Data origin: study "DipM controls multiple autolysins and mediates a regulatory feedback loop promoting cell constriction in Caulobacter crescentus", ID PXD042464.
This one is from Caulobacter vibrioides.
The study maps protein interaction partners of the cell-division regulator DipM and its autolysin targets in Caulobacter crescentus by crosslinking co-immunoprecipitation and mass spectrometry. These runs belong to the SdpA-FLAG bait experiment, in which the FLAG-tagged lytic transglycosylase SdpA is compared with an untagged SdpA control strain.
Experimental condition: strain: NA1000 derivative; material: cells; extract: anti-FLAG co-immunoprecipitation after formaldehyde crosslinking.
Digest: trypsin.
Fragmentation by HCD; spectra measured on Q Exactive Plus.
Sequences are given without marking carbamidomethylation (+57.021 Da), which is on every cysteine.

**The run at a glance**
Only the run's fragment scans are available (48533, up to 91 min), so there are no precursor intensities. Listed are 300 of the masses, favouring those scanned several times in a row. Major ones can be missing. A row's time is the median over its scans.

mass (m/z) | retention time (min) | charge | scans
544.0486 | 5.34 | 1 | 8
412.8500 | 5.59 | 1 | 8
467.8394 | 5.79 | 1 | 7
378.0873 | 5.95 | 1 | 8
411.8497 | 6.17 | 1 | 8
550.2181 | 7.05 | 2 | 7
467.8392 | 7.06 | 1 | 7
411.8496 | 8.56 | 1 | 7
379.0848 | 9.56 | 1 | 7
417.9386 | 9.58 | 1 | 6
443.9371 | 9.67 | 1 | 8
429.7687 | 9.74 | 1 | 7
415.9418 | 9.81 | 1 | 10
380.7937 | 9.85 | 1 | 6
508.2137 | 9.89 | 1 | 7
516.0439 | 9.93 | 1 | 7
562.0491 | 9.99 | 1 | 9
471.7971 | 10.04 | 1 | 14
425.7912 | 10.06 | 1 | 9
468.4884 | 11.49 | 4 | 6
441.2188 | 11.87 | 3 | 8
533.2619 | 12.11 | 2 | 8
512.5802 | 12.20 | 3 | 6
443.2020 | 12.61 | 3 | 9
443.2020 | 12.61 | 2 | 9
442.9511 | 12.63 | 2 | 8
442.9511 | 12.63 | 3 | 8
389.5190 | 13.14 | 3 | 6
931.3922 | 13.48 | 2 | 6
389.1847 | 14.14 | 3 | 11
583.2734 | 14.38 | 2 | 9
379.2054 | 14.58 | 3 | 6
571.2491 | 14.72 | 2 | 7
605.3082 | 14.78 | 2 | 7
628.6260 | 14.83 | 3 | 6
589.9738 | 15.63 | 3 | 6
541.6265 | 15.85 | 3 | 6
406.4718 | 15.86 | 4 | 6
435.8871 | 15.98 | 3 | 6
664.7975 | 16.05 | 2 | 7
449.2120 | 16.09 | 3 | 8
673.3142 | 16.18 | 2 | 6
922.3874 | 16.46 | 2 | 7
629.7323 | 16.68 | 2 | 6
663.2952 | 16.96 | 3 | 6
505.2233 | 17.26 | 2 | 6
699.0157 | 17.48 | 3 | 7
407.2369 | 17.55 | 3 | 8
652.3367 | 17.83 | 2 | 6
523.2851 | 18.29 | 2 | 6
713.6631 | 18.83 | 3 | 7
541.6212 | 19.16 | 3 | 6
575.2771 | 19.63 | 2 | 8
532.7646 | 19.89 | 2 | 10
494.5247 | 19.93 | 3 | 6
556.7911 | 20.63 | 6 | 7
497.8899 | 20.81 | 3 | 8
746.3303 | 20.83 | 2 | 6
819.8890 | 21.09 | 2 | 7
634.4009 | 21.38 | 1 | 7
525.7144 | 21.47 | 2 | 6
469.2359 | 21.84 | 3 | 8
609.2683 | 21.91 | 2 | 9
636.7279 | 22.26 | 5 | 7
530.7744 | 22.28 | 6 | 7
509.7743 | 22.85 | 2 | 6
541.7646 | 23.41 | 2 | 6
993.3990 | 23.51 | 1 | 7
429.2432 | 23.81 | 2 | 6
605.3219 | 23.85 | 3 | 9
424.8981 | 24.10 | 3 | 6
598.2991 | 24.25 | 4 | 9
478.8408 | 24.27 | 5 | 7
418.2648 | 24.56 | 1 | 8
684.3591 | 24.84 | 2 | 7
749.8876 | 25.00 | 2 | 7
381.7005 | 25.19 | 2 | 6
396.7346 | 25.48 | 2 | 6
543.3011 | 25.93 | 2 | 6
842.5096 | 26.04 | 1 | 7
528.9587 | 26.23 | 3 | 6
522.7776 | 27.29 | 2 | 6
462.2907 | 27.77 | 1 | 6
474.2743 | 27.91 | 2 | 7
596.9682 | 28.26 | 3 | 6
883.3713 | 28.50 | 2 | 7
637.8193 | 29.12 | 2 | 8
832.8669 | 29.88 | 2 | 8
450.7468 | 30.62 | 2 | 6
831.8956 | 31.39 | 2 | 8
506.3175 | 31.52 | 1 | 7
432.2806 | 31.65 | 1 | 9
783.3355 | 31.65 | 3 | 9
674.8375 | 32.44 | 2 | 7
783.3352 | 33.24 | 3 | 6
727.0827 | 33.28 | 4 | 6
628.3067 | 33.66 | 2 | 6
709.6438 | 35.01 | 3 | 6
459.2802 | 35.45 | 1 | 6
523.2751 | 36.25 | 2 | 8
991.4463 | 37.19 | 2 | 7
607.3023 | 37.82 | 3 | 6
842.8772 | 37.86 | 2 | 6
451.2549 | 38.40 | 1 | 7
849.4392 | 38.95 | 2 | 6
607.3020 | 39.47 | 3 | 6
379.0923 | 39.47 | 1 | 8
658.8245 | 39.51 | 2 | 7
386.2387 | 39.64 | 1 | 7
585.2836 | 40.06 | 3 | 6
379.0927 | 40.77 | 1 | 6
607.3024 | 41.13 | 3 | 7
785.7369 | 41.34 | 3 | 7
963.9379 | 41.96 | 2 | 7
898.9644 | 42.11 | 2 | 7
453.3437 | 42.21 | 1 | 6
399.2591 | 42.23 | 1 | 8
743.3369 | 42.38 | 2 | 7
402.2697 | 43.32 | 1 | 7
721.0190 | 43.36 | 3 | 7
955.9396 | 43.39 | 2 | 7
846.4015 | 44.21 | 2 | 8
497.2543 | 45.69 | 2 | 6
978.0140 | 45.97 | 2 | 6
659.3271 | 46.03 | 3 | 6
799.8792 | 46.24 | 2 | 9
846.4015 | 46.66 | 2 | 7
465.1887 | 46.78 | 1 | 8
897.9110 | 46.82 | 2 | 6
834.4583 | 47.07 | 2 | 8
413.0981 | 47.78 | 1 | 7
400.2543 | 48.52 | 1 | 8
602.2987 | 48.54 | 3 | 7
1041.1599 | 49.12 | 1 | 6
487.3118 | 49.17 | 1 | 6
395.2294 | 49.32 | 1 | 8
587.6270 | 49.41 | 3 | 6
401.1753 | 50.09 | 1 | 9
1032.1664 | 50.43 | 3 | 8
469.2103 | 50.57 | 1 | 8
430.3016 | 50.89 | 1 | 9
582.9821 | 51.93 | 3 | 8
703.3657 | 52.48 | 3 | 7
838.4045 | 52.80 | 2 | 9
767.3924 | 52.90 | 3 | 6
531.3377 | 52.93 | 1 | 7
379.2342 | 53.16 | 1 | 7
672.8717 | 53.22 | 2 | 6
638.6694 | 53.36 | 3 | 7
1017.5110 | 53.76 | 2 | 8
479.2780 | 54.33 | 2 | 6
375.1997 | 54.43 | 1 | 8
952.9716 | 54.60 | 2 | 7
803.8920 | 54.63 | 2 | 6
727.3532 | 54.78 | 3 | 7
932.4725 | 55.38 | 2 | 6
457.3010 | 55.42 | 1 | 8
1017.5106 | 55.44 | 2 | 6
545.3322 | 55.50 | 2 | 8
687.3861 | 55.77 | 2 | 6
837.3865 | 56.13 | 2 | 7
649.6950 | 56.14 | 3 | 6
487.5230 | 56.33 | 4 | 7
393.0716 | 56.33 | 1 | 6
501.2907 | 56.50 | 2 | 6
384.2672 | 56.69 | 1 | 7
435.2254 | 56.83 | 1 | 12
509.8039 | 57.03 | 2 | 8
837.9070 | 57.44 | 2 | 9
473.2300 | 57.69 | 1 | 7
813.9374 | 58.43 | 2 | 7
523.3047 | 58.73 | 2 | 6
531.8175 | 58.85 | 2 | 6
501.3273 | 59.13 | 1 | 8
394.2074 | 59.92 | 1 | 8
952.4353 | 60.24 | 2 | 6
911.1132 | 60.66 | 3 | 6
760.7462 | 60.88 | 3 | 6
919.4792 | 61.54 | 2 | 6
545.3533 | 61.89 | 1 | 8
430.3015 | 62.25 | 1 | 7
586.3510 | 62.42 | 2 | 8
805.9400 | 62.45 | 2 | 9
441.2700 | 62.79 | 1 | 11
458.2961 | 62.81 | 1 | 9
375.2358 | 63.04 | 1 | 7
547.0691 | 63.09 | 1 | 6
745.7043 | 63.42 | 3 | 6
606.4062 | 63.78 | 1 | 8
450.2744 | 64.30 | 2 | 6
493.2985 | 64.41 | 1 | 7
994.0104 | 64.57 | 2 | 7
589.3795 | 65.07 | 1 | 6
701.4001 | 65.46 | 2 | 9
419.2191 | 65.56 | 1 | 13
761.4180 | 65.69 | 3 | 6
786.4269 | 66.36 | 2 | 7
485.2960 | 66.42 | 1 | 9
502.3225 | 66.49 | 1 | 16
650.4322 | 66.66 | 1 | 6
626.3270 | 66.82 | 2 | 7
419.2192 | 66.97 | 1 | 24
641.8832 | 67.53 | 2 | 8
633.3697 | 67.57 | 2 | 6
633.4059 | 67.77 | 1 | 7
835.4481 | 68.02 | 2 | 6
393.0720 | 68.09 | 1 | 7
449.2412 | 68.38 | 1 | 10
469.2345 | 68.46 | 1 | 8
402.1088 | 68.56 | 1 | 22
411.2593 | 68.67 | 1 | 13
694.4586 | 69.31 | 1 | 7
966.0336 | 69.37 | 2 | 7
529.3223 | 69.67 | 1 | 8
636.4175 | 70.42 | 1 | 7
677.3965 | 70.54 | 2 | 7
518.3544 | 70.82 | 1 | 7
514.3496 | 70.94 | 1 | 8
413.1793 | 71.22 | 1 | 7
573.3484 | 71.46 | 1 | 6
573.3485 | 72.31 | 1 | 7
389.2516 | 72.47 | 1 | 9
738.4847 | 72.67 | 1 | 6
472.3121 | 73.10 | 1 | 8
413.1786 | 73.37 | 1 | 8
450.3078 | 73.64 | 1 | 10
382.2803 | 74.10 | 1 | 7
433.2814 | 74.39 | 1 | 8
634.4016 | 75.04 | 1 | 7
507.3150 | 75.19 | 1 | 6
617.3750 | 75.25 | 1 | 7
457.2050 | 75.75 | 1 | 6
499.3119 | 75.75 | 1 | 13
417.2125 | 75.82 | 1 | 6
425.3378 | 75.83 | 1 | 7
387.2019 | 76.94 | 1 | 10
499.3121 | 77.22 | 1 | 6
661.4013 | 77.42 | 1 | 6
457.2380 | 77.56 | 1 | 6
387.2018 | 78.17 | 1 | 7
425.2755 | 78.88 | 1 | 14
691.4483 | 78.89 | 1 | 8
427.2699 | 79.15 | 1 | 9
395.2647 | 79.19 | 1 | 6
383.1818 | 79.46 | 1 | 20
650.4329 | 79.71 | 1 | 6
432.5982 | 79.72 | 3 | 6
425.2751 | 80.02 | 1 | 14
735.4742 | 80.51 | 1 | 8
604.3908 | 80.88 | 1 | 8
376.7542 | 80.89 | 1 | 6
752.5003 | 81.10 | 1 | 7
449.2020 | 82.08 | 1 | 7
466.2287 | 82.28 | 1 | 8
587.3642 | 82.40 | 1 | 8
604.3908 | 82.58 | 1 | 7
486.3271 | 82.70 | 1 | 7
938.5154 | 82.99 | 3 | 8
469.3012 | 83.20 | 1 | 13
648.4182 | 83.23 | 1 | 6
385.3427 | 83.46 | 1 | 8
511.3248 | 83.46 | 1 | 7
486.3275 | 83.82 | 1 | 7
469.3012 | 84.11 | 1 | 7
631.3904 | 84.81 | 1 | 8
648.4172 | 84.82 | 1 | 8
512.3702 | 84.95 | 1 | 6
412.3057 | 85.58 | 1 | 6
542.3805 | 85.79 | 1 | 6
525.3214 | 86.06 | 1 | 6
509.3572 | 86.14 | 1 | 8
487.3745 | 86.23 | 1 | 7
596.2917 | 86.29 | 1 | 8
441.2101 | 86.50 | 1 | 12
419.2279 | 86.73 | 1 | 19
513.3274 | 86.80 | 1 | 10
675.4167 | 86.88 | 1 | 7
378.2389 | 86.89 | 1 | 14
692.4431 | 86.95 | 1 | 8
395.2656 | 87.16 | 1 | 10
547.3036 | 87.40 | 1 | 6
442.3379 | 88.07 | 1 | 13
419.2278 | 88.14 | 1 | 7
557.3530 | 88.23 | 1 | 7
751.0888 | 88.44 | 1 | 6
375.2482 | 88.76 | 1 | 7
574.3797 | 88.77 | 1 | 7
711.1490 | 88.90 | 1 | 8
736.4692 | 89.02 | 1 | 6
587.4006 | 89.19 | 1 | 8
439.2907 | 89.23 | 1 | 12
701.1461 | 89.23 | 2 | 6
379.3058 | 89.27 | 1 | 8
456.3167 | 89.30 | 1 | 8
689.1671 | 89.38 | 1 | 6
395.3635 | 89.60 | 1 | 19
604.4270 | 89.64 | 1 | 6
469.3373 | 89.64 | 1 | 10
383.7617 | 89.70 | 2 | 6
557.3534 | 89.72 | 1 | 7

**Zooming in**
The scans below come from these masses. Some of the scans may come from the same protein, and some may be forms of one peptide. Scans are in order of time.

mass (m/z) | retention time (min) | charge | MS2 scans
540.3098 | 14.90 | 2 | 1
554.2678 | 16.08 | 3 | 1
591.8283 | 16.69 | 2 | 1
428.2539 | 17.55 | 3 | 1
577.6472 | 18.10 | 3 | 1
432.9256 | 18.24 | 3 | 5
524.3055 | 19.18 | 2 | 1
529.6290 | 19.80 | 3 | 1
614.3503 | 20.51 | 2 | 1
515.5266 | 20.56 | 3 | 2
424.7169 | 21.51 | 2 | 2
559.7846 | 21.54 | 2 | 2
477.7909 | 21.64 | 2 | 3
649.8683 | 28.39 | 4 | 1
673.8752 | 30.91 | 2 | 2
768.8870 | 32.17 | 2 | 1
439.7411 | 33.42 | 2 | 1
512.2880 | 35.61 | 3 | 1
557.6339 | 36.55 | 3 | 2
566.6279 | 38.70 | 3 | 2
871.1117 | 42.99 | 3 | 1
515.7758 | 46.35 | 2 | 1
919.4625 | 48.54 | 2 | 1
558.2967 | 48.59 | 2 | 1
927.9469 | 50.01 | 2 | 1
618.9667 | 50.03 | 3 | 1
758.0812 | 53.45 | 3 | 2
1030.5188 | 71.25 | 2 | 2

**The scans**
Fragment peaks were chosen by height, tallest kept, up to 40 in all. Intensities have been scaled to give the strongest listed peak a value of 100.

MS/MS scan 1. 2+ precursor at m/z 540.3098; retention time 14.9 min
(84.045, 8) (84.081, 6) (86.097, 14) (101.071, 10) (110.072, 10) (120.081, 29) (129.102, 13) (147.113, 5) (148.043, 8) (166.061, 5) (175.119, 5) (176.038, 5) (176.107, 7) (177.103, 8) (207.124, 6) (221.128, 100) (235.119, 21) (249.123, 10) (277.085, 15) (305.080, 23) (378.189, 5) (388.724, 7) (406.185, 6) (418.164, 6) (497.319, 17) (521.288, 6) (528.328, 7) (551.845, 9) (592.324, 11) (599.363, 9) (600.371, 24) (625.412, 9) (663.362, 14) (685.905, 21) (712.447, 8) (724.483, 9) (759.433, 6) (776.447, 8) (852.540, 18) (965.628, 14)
Matched peaks: none
Best candidate: unknown
Several fragments fit a peptide of similar m/z: TFGNPHIQVKPRPK, 3+, precursor 540.31. Ions: y1 (147.113) | b2 (249.123) | y4 (497.319) | y5 (625.412) | y6 (724.483) | y7 (852.540) | y8 (965.628)

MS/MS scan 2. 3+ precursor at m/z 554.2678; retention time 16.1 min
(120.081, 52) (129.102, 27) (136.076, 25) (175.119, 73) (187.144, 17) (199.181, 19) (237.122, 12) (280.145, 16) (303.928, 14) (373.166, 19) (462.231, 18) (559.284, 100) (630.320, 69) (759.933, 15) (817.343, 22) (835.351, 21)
Matched peaks: y1 +R (175.119) | y4 +TAD (462.231) | y5 +P (559.284) | y5(2+) (280.145) | y6 +A (630.320) | b8 (835.351) | b8-18 (817.343) | immonium F (120.081)
Best candidate: FGQSKGDDPVAPTADR
Conf.: highly likely, 90%

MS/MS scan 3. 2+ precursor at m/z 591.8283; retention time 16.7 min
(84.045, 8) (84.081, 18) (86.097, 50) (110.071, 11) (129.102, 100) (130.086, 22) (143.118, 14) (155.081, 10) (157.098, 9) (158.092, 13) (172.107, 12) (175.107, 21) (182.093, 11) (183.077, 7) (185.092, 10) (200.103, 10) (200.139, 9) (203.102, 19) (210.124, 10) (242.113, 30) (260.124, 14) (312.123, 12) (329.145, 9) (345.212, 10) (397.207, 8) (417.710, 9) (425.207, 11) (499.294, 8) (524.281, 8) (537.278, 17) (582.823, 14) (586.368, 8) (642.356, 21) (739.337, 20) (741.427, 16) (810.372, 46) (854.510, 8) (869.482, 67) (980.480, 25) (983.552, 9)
Matched peaks: y6 (642.356) | y7 +V (741.427) | y8 +L (854.510) | y9 +E (983.552) | b2 +QA (200.103) | b3 +E (329.145) | y1-18 (129.102) | y1-17 (130.086) | y2-18 (200.139) | b2-18 (182.093) | b2-17 (183.077) | b3-17 (312.123) | b4-17 (425.207) | b8-18(2+) (417.710) | a2 (172.107) | precursor-18(2+) (582.823) | immonium E-18 (84.045) | immonium K-17 (84.081) | immonium L/I (86.097) | immonium H (110.071)
Best candidate: QAELVSSHIAK
Conf.: highly likely, 90%
Looks chimeric with: TTGIASDAQYR, 2+, precursor 591.79. Ions: b2 (203.102) | b3 (260.124) | y4 (537.278) | y6 (739.337) | y7 (810.372) | y9 (980.480)

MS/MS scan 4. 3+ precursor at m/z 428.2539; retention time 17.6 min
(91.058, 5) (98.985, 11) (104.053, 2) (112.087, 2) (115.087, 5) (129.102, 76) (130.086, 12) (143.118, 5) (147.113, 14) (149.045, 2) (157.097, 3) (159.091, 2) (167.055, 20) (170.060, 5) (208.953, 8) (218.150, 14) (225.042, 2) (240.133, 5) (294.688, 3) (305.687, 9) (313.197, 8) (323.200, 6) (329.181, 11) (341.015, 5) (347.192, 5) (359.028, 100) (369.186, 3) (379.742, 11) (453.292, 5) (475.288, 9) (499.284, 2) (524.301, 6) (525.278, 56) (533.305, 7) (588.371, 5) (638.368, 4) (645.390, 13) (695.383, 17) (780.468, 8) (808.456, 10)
Matched peaks: y1 +K (147.113) | y2 +A (218.150) | y3 +E (347.192) | y4 +K (475.288) | y5 +L (588.371) | y5(2+) (294.688) | y6 +G (645.390) | y6(2+) (323.200) | y7(2+) +L (379.742) | b2 +GV (157.097) | b3 +R (313.197) | b5 +PD (525.278) | b6 +L (638.368) | b7 +G (695.383) | b10(2+) +LKE (533.305) | y1-17 (130.086) | y3-18 (329.181) | b10-18(2+) (524.301) | a2 (129.102) | internal-RPD (369.186) | immonium R-17 (112.087)
Best candidate: GVRPDLGLKEAK
Conf.: almost certain, 99%

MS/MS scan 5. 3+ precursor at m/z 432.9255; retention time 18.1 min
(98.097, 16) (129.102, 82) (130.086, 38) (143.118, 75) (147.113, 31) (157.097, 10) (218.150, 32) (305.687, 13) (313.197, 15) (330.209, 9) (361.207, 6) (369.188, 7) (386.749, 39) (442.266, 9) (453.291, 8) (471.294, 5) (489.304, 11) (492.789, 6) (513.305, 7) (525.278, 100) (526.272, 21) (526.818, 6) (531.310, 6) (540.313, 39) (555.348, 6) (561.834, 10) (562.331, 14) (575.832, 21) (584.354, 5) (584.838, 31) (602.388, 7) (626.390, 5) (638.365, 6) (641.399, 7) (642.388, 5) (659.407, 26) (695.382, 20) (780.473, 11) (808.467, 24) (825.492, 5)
Against scan 4, this peptide measures about 14.01 Da heavier. Shared peaks include that scan's b2, b3, b5, b6, b7, y1 and y2. Shifted by that mass, divided by the ion's charge: that scan's b10(2+) to 540.313, y3 to 361.207, y4 to 489.304, y5 to 602.388, y6 to 659.407.
Matched peaks: y1 +K (147.113) | y2 +A (218.150) | y3 +E(+14.02) (361.207) | y4 +K (489.304) | y5 +L (602.388) | y6 +G (659.407) | y6(2+) (330.209) | y7(2+) +L (386.749) | y9(2+) +PD (492.789) | b2 +GV (157.097) | b3 +R (313.197) | b5 +PD (525.278) | b6 +L (638.365) | b7 +G (695.382) | b8 +L (808.467) | b10(2+) +KE(+14.02) (540.313) | b11(2+) +A (575.832) | y1-17 (130.086) | y4-18 (471.294) | y6-18 (641.399) | y10-18(2+) (561.834) | y10-17(2+) (562.331) | b10-18(2+) (531.310) | a2 (129.102) | a8 (780.473) | internal-RPD (369.188) | internal-GLKE(+14.02) (442.266)
Best candidate: GVRPDLGLKE(+14.02)AK
Conf.: more likely than not, 80%
Alternatives: GVRPDLGLK(+14.02)EAK, less likely, 10%

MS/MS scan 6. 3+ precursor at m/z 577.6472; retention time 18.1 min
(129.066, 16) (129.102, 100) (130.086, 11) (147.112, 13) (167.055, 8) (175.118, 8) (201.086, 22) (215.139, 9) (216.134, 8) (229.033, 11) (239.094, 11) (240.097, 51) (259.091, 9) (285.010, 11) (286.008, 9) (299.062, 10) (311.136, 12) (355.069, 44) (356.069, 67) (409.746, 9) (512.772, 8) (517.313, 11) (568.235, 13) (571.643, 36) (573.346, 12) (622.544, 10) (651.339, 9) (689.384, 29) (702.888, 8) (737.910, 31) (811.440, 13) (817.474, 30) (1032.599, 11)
Matched peaks: y1 +K (147.112) | y7 (689.384) | y8 +K (817.474) | y10 +SK (1032.599) | y11(2+) +I (573.346) | y14(2+) +AEE (737.910) | y1-18 (129.102) | y1-17 (130.086) | b2-17 (240.097) | b3-17 (311.136) | b5-18 (568.235) | b9-18(2+) (512.772) | precursor-18(3+) (571.643)
Best candidate: QQAEEISKKLTEAGAK
Conf.: highly likely, 90%

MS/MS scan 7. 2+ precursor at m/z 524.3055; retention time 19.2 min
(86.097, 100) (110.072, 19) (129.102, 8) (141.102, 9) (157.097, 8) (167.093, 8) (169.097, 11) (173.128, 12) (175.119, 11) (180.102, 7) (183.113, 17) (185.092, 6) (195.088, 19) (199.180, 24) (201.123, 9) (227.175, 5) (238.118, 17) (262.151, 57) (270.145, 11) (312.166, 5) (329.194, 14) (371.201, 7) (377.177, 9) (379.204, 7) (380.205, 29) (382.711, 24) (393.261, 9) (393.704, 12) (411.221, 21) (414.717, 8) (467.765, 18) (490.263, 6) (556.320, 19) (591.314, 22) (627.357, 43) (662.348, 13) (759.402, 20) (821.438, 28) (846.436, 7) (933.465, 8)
Matched peaks: y1 +R (175.119) | y3 +PG (329.194) | y5 +NL (556.320) | y6 +A (627.357) | y7(2+) +H (382.711) | y8 +G (821.438) | y8(2+) (411.221) | y9(2+) +L (467.765) | b2 +IL (227.175) | y3-17 (312.166) | a2 (199.180) | internal-GH-28 (167.093) | internal-GH (195.088) | immonium L/I (86.097) | immonium H (110.072)
Best candidate: ILGHANLPGR
Conf.: almost certain, 99%

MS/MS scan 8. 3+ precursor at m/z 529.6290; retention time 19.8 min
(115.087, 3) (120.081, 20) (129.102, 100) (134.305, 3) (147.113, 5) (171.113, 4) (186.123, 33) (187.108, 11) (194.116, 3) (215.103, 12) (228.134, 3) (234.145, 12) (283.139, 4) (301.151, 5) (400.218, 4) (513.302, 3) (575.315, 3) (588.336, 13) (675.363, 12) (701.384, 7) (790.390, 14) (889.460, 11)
Matched peaks: y1 +K (147.113) | y2 +S (234.145) | y6 (588.336) | y7 +S (675.363) | y8 +D (790.390) | y9 +V (889.460) | y14(2+) (701.384) | b2 +GK (186.123) | b3 +D (301.151) | b4 +V (400.218) | b5 +L (513.302) | y1-18 (129.102) | y4-17(2+) (194.116) | b3-18 (283.139) | internal-LG (171.113) | internal-DV-28 (187.108) | internal-DV (215.103)
Best candidate: GKDVLGKVDSPSGLSK
Conf.: almost certain, 99%

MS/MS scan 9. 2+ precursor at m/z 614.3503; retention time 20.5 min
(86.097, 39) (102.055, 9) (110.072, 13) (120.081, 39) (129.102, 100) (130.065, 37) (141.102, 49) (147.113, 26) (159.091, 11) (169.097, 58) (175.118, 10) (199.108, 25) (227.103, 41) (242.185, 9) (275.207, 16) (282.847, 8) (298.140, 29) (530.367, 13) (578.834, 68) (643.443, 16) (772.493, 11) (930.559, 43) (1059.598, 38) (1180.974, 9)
Matched peaks: y1 +K (147.113) | y2 +K (275.207) | y5 +AAL (530.367) | y6 +I (643.443) | y7 +E (772.493) | y9 +SA (930.559) | y10 +E (1059.598) | y11(2+) +P (578.834) | b2 +AP (169.097) | b3 +E (298.140) | y1-18 (129.102) | a2 (141.102) | internal-PE-28 (199.108) | internal-PE (227.103) | internal-LK (242.185) | immonium L/I (86.097) | immonium E (102.055)
Best candidate: APESAEIAALKK
Conf.: almost certain, 99%

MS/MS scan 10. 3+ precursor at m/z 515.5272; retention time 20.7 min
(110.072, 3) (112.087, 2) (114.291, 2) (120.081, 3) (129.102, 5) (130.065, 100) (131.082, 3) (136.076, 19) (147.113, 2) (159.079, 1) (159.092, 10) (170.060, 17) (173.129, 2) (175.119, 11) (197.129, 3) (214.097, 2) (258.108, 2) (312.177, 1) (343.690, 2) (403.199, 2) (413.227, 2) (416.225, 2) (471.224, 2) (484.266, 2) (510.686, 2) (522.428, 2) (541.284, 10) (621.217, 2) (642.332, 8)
Matched peaks: none
Best candidate: unidentified

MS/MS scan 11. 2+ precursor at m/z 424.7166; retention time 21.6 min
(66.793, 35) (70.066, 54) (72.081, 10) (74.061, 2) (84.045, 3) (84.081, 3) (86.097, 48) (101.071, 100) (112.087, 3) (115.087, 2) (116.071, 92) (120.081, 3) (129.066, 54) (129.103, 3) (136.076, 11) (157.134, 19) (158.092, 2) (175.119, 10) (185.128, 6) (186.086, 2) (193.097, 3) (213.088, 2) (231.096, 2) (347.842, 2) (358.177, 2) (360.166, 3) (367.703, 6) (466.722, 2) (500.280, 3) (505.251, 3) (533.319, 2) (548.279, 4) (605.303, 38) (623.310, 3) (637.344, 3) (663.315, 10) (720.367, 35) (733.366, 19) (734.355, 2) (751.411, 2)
Matched peaks: y1 +P (116.071) | y2 +D (231.096) | y4 +RL (500.280) | y6 +GY (720.367) | b2 +GA (129.066) | b3 +G (186.086) | b5 +YR (505.251) | b7 +LD (733.366) | y2-18 (213.088) | b7-18(2+) (358.177) | a2 (101.071) | a3 (158.092) | internal-YRLD (548.279) | immonium P (70.066) | immonium L/I (86.097) | immonium R-17 (112.087) | immonium Y (136.076)
Best candidate: GAGYRLDP
Conf.: almost certain, 99%

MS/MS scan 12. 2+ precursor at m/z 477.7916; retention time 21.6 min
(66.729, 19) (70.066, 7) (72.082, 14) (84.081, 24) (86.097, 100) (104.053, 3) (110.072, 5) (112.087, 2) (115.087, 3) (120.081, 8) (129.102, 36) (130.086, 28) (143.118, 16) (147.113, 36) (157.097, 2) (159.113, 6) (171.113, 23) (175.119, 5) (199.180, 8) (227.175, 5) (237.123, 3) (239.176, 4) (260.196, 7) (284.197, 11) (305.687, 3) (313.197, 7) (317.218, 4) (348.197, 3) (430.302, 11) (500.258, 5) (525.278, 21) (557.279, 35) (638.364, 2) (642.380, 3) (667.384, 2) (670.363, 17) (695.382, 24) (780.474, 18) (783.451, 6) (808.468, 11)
Relative to scan 4, this peptide measures about 328.17 Da lighter. Recurring here: scan 4's b2, b3, b5, b6, b7 and y1. Shifted by that mass: scan 4's y5 to 260.196 (y2 here), y6 to 317.218 (y3 here).
Matched peaks: y1 +K (147.113) | y2 +L (260.196) | y3 +G (317.218) | y4 +L (430.302) | y6 +PD (642.380) | b2 +GV (157.097) | b3 +R (313.197) | b5 +PD (525.278) | b6 +L (638.364) | b7 +G (695.382) | b7(2+) (348.197) | b8 +L (808.468) | y1-17 (130.086) | y7-18 (780.474) | a2 (129.102) | a7 (667.384) | internal-LG-28 (143.118) | internal-LG (171.113) | internal-LGL (284.197) | immonium P (70.066) | immonium V (72.082) | immonium K-17 (84.081) | immonium L/I (86.097) | immonium R-17 (112.087)
Best candidate: GVRPDLGLK
Conf.: almost certain, 99%

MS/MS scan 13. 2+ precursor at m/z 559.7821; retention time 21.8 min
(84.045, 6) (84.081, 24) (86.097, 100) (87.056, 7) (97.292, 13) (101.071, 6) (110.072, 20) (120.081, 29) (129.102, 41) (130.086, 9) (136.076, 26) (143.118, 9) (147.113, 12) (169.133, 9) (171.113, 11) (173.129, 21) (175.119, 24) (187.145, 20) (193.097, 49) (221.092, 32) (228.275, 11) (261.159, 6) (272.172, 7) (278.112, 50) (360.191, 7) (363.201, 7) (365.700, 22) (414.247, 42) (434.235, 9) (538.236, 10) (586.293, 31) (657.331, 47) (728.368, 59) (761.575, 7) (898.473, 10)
Matched peaks: y1 +R (175.119) | y2 +P (272.172) | y4 +AA (414.247) | y6 +GD (586.293) | y7 +A (657.331) | y8 +A (728.368) | y10 +GL (898.473) | b2 +GY (221.092) | b3 +G (278.112) | a2 (193.097) | internal-GL-28 (143.118) | internal-GL (171.113) | immonium L/I (86.097) | immonium Y (136.076)
Best candidate: GYGLAAGDAAPR
Conf.: almost certain, 99%

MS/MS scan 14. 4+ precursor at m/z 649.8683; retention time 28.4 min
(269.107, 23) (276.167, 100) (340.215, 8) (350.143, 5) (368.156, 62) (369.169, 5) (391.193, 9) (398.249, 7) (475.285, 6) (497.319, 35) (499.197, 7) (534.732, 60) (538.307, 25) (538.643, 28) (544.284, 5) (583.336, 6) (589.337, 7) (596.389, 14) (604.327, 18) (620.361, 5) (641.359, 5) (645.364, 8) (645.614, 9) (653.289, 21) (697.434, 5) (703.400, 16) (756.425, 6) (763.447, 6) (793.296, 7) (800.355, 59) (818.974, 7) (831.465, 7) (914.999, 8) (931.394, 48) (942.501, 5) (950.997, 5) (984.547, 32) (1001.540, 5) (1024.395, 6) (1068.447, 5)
Matched peaks: y5 (475.285) | y6 +E (604.327) | y7 +V (703.400) | y8 +Q (831.465) | y15(3+) (538.307) | y17(2+) +TD (914.999) | b4 (398.249) | b5 +V (497.319) | b6 +V (596.389) | b7 +T (697.434) | b10 +ATD (984.547) | b12(2+) +VR (620.361) | b16(2+) (818.974) | b17(3+) +E (589.337) | y9-18 (942.501) | b7-18(2+) (340.215) | precursor-18(4+) (645.364) | precursor-17(4+) (645.614) | y15(3+) isotope (538.643)
Best candidate: RLGAVVTATDVRPATKEQVESLGAK
Conf.: almost certain, 99%
Looks chimeric with: TEHMFFDDTR, 2+, precursor 649.78. Ions: y2 (276.167) | b3 (368.156) | y3 (391.193) | b4 (499.197) | y5 (653.289) | y6 (800.355) | y7 (931.394)

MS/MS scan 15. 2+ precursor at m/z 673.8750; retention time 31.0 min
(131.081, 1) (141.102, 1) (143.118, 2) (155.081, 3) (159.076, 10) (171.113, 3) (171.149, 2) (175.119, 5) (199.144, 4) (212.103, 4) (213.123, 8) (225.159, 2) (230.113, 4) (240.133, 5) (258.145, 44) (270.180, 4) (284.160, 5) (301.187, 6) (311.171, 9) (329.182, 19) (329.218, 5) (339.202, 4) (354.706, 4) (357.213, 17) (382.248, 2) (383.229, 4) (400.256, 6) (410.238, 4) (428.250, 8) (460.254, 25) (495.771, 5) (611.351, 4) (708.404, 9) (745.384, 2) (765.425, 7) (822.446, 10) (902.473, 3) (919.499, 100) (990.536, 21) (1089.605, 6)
Matched peaks: y1 +R (175.119) | y5 (611.351) | y6 +P (708.404) | y7 +G (765.425) | y8 +G (822.446) | y9 +P (919.499) | y9(2+) (460.254) | y10 +A (990.536) | y10(2+) (495.771) | y11 +V (1089.605) | b2 +SA (159.076) | b3 +V (258.145) | b4 +V (357.213) | b5 +A (428.250) | y9-17 (902.473) | b3-18 (240.133) | b4-18 (339.202) | b5-18 (410.238) | a2 (131.081) | a4 (329.218) | a5 (400.256) | internal-AV-28 (143.118) | internal-PG (155.081) | internal-AV (171.113) | internal-VV-28 (171.149) | internal-VV (199.144) | internal-PGG (212.103) | internal-AVV (270.180)
Best candidate: SAVVAPGGPPPLER
Conf.: almost certain, 99%

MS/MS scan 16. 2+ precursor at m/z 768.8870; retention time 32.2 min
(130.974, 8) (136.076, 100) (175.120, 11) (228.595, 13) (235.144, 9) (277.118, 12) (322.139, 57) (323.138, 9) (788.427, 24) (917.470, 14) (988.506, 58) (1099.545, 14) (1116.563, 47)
Matched peaks: y1 +R (175.120) | y7 (788.427) | y8 +E (917.470) | y9 +A (988.506) | y10 +Q (1116.563) | b3 +SAY (322.139) | y10-17 (1099.545) | immonium Y (136.076)
Best candidate: SAYVQAESQGLLDR
Conf.: highly likely, 90%

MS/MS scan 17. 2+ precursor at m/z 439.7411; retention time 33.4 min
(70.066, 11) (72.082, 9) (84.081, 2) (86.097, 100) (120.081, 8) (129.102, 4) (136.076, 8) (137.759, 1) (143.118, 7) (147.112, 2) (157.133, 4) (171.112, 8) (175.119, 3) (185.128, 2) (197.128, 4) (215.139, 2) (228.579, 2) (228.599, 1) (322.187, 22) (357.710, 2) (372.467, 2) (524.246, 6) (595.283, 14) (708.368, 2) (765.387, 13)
Matched peaks: y1 +R (175.119) | y2 +F (322.187) | y4 +SD (524.246) | y5 +A (595.283) | y6 +L (708.368) | y7 +G (765.387) | b2 +LG (171.112) | a2 (143.118) | internal-LA-28 (157.133) | internal-LA (185.128) | immonium L/I (86.097) | immonium F (120.081)
Best candidate: LGLASDFR
Conf.: almost certain, 99%

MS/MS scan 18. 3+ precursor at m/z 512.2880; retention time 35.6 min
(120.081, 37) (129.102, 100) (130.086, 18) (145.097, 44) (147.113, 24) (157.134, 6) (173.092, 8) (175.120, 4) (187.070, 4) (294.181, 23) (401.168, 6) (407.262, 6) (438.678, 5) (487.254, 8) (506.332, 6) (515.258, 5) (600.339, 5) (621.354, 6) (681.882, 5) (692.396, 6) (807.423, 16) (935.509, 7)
Matched peaks: y1 +K (147.113) | y2 +F (294.181) | y3 +L (407.262) | y4 +V (506.332) | y5 +D (621.354) | y6 +A (692.396) | y7 +D (807.423) | y8 +K (935.509) | y12(2+) (681.882) | b2 +TA (173.092) | b5 +KDA (487.254) | b6 +L (600.339) | b10(2+) (515.258) | y1-18 (129.102) | y1-17 (130.086) | a2 (145.097) | internal-DA (187.070) | internal-DADV (401.168) | immonium F (120.081)
Best candidate: TAKDALKDADVLFK
Conf.: almost certain, 99%

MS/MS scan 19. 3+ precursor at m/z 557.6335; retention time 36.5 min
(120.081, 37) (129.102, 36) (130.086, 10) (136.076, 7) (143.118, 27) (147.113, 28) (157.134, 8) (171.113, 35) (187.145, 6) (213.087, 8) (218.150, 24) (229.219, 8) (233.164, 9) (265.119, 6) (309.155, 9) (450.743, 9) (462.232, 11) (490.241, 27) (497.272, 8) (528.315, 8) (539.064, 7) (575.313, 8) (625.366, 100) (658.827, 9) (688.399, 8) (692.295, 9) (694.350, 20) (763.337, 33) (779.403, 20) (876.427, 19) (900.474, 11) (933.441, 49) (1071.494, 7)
Matched peaks: y1 +K (147.113) | y2 +A (218.150) | y5 +PNV (528.315) | y6 +P (625.366) | y12(2+) (658.827) | y13(2+) +A (694.350) | y15(2+) +GL (779.403) | b2 +LG (171.113) | y1-18 (129.102) | y1-17 (130.086) | a2 (143.118) | internal-DP (213.087) | internal-PPN (309.155) | internal-DFRA (490.241) | immonium F (120.081)
Best candidate: LGLASDFRADPPNVAK
Conf.: almost certain, 99%
Looks chimeric with: LTPDLLTGER, 2+, precursor 557.81. Ions: y4 (462.232) | y5 (575.313) | y6 (688.399) | y8 (900.474)

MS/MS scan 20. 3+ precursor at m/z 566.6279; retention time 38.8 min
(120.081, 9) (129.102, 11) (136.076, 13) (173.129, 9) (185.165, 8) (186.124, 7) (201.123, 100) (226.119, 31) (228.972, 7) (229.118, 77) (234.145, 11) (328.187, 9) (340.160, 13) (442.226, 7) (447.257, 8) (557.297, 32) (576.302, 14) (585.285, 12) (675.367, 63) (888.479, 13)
Matched peaks: y2 +SK (234.145) | y4 +NV (447.257) | y5 +E (576.302) | y6 +V (675.367) | y8 +NV (888.479) | y10(2+) +PQ (557.297) | b2 +DL (229.118) | b3 +V (328.187) | b6 +EGA (585.285) | y1-18 (129.102) | a2 (201.123) | internal-PQ (226.119) | internal-PQN (340.160)
Best candidate: DLVEGAPQNVVENVSK
Conf.: almost certain, 99%

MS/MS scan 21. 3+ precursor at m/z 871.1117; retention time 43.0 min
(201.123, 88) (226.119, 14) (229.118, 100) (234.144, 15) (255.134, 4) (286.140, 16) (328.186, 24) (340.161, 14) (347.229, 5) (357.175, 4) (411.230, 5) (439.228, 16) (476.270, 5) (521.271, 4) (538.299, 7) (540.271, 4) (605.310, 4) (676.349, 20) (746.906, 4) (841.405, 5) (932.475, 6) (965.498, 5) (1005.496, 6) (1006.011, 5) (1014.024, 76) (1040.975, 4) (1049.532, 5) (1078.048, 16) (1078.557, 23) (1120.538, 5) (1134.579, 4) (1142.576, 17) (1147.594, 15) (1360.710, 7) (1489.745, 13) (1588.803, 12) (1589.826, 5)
Compared with scan 20, the neutral mass is about 913.45 Da heavier. The peaks in common include that scan's b2, b3 and y2. Shifted by that mass, divided by the ion's charge: that scan's y4 to 1360.710 (y12 here), y5 to 1489.745 (y13 here), y6 to 1588.803 (y14 here), y10(2+) to 1014.024 (y18(2+) here).
Matched peaks: y2 +SK (234.144) | y3 +I (347.229) | y4 +E (476.270) | y5 +E (605.310) | y6 +A (676.349) | y8 +QQ (932.475) | y10 +SK (1147.594) | y12 +NV (1360.710) | y13 +E (1489.745) | y14 +V (1588.803) | y17(2+) +QNV (965.498) | y18(2+) +P (1014.024) | y19(2+) +A (1049.532) | y20(2+) +G (1078.048) | y21(2+) +E (1142.576) | b2 +DL (229.118) | b3 +V (328.186) | b10-18 (1005.496) | a2 (201.123) | internal-PQ (226.119) | internal-VEG (286.140) | internal-PQN (340.161) | internal-VEGA (357.175) | internal-PQNV (439.228) | internal-PQNVV (538.299) | y20(2+) isotope (1078.557)
Best candidate: DLVEGAPQNVVENVSKQQAEEISK
Conf.: almost certain, 99%

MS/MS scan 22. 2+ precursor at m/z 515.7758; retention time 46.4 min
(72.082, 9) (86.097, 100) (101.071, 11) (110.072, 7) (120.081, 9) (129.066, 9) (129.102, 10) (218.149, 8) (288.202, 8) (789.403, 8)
Matched peaks: y2 +AK (218.149) | y7 (789.403) | b2 +GA (129.066) | y1-18 (129.102) | a2 (101.071) | immonium L/I (86.097)
Best candidate: GALDDLLDAK
Conf.: highly likely, 90%

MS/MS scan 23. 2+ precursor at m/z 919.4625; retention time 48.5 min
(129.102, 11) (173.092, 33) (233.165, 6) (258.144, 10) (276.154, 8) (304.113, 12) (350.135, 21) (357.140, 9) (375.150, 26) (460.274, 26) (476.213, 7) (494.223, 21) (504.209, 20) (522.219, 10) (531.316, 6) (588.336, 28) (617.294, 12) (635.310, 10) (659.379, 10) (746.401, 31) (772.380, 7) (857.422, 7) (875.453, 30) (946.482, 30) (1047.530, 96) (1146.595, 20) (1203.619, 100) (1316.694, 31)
Matched peaks: y2 +EK (276.154) | y4 +AI (460.274) | y5 +A (531.316) | y6 +G (588.336) | y7 +A (659.379) | y8 +S (746.401) | y9 +E (875.453) | y10 +A (946.482) | y11 +T (1047.530) | y12 +V (1146.595) | y13 +G (1203.619) | y14 +L (1316.694) | b2 +AT (173.092) | b4 +SD (375.150) | b5 +F (522.219) | b6 +L (635.310) | y1-18 (129.102) | y2-18 (258.144) | y9-18 (857.422) | b4-18 (357.140) | b5-18 (504.209) | b6-18 (617.294) | a5 (494.223) | internal-TSD (304.113) | internal-SDF (350.135)
Best candidate: ATSDFLGVTAESAGAAIEK
Conf.: almost certain, 99%

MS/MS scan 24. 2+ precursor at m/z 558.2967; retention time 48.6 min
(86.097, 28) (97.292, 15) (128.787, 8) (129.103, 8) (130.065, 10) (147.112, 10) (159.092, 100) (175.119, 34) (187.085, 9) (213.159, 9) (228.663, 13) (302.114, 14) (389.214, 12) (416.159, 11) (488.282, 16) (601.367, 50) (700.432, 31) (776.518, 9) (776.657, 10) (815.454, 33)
Matched peaks: y1 +R (175.119) | y3 +VD (389.214) | y4 +V (488.282) | y5 +L (601.367) | y6 +V (700.432) | y7 +D (815.454) | b4 (416.159) | internal-VL (213.159) | internal-WD (302.114) | immonium L/I (86.097) | immonium W (159.092)
Best candidate: GGWDVLVVDR
Conf.: almost certain, 99%

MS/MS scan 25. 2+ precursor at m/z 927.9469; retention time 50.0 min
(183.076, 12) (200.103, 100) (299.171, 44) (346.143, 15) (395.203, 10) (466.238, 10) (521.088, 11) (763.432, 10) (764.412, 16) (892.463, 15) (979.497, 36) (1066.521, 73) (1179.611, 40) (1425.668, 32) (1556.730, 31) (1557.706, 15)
Matched peaks: y3 +GYR (395.203) | y4 +A (466.238) | y7 +ANL (764.412) | y8 +Q (892.463) | y9 +S (979.497) | y10 +S (1066.521) | y11 +L (1179.611) | y13 +DM (1425.668) | y14 +M (1556.730) | b2 +AQ (200.103) | b3 +V (299.171) | b2-17 (183.076) | internal-VMD (346.143)
Best candidate: AQVMDMLSSQANLAGYR
Conf.: almost certain, 99%

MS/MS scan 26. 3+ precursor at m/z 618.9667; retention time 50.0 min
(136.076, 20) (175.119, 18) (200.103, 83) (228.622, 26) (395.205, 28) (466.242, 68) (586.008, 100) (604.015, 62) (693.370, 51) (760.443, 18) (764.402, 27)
Same neutral mass as scan 25, at another charge and at about the same time. Shared peaks include scan 25's b2, y3, y4 and y7.
Matched peaks: y1 +R (175.119) | y3 +GY (395.205) | y4 +A (466.242) | y6 +NL (693.370) | y7 +A (764.402) | b2 +AQ (200.103) | immonium Y (136.076)
Best candidate: AQVMDMLSSQANLAGYR
Conf.: highly likely, 90%

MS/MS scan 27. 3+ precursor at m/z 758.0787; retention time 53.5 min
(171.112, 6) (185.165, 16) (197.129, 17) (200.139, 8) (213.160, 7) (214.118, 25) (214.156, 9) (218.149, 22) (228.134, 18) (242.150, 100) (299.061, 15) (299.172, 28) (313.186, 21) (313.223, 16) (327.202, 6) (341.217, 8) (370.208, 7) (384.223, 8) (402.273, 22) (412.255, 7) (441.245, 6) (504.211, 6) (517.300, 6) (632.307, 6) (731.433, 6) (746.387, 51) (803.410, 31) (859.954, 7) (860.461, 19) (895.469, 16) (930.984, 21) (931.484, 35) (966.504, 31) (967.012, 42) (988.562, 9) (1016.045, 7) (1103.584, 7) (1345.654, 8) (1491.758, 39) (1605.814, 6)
Matched peaks: y2 +AK (218.149) | y4 +AL (402.273) | y5 +D (517.300) | y7 +TL (731.433) | y8 +E (860.461) | y9 +K (988.562) | y10 +D (1103.584) | y13 +PYQ (1491.758) | y13(2+) (746.387) | y14 +N (1605.814) | y14(2+) (803.410) | y15(2+) +L (859.954) | y16(2+) +A (895.469) | y17(2+) +A (930.984) | y18(2+) +A (966.504) | y19(2+) +V (1016.045) | b3 +GAI (242.150) | b4 +V (341.217) | b5 +A (412.255) | y2-18 (200.139) | y3-18 (313.223) | a3 (214.156) | internal-VA (171.112) | internal-IV-28 (185.165) | internal-IV (213.160) | internal-AAA (214.118) | internal-LN (228.134) | internal-ALN (299.172) | internal-VAAA (313.186) | internal-AAAL (327.202) | internal-AALN (370.208) | internal-PYQD (504.211) | internal-PYQDK (632.307) | y17(2+) isotope (931.484) | y18(2+) isotope (967.012)
Best candidate: GAIVAAALNPYQDKETLDALAK
Conf.: almost certain, 99%

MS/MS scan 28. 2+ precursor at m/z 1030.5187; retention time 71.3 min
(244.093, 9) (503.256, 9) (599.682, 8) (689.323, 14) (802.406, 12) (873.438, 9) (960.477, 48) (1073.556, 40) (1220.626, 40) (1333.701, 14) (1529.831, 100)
Matched peaks: y4 (503.256) | y6 +GE (689.323) | y7 +L (802.406) | y8 +A (873.438) | y9 +S (960.477) | y10 +L (1073.556) | y11 +F (1220.626) | y12 +L (1333.701) | y14 +PV (1529.831) | internal-DQ (244.093)
Best candidate: EGDQTPVLFLSALGEVNDR
Conf.: almost certain, 99%

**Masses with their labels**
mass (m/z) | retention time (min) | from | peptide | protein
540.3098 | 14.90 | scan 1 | unknown | -
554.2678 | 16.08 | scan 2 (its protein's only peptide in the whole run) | FGQSKGDDPVAPTADR | zapE (rests on one peptide)
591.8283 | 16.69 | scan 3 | QAELVSSHIAK | NAD(P) transhydrogenase subunit alpha part 1 (A0A0H3CC88)
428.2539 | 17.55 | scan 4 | GVRPDLGLKEAK | rplL
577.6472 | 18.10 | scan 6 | QQAEEISKKLTEAGAK | rplL
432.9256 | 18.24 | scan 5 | GVRPDLGLKE(+14.02)AK (site uncertain) | rplL
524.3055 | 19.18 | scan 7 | ILGHANLPGR | NAD(P) transhydrogenase subunit alpha part 1 (A0A0H3CC88)
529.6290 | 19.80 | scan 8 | GKDVLGKVDSPSGLSK | Old yellow enzyme (OYE)-family NADH:flavin oxidoreductase (A0A0H3C8H7)
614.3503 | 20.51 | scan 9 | APESAEIAALKK | NAD(P) transhydrogenase subunit alpha part 1 (A0A0H3CC88)
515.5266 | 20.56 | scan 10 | unknown | -
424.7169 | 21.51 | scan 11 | GAGYRLDP | Two-component response regulator (A0A0H3CD88)
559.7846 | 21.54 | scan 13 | GYGLAAGDAAPR | Triphosphate tunnel metalloenzyme family protein (A0A0H3CDM4)
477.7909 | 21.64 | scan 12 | GVRPDLGLK | rplL
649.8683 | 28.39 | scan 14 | RLGAVVTATDVRPATKEQVESLGAK | NAD(P) transhydrogenase subunit alpha part 1 (A0A0H3CC88)
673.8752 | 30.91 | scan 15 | SAVVAPGGPPPLER | Uncharacterized protein (A0A0H3CDT3)
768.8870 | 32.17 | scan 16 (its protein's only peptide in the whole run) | SAYVQAESQGLLDR | Beta-lactamase repressor (A0A0H3C9S9) (rests on one peptide)
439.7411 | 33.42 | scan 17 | LGLASDFR | Uncharacterized protein (A0A0H3CDT3)
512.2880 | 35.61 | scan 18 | TAKDALKDADVLFK | NAD(P) transhydrogenase subunit alpha part 1 (A0A0H3CC88)
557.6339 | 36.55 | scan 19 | LGLASDFRADPPNVAK | Uncharacterized protein (A0A0H3CDT3)
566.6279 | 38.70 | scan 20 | DLVEGAPQNVVENVSK | rplL
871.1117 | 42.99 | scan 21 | DLVEGAPQNVVENVSKQQAEEISK | rplL
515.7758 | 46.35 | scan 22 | GALDDLLDAK | Triphosphate tunnel metalloenzyme family protein (A0A0H3CDM4)
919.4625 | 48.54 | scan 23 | ATSDFLGVTAESAGAAIEK | eipA
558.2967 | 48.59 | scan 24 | GGWDVLVVDR | Two-component response regulator (A0A0H3CD88)
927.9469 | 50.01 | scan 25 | AQVMDMLSSQANLAGYR | NAD(P) transhydrogenase subunit alpha part 1 (A0A0H3CC88)
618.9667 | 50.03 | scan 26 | AQVMDMLSSQANLAGYR | NAD(P) transhydrogenase subunit alpha part 1 (A0A0H3CC88)
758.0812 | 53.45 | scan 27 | GAIVAAALNPYQDKETLDALAK | NAD(P) transhydrogenase subunit alpha part 1 (A0A0H3CC88)
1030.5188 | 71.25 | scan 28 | EGDQTPVLFLSALGEVNDR | Two-component response regulator (A0A0H3CD88)

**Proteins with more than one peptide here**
- Scans 3, 7, 9, 14, 18, 25, 26 and 27: 7 peptides of NAD(P) transhydrogenase subunit alpha part 1 (CCNA_03414, A0A0H3CC88). These scans cover residues 63-76, 79-112, 129-145, 191-215, 245-255 and 316-325 of its 380 residues.
- Scans 4, 5, 6, 12, 20 and 21: 5 peptides of Large ribosomal subunit protein bL12 (rplL, B8GZW2). These scans cover residues 80-123 of its 127 residues.
- Scans 11, 24 and 28: 3 peptides of Two-component response regulator (CCNA_02845, A0A0H3CD88). These scans cover residues 43-52, 69-87 and 216-223 of its 223 residues.
- Scans 13 and 22: 2 peptides of Triphosphate tunnel metalloenzyme family protein (CCNA_03637, A0A0H3CDM4). These scans cover residues 203-214 and 497-506 of its 509 residues.
- Scans 15, 17 and 19: 3 peptides of Uncharacterized protein (CCNA_03604, A0A0H3CDT3). These scans cover residues 16-29 and 88-103 of its 112 residues.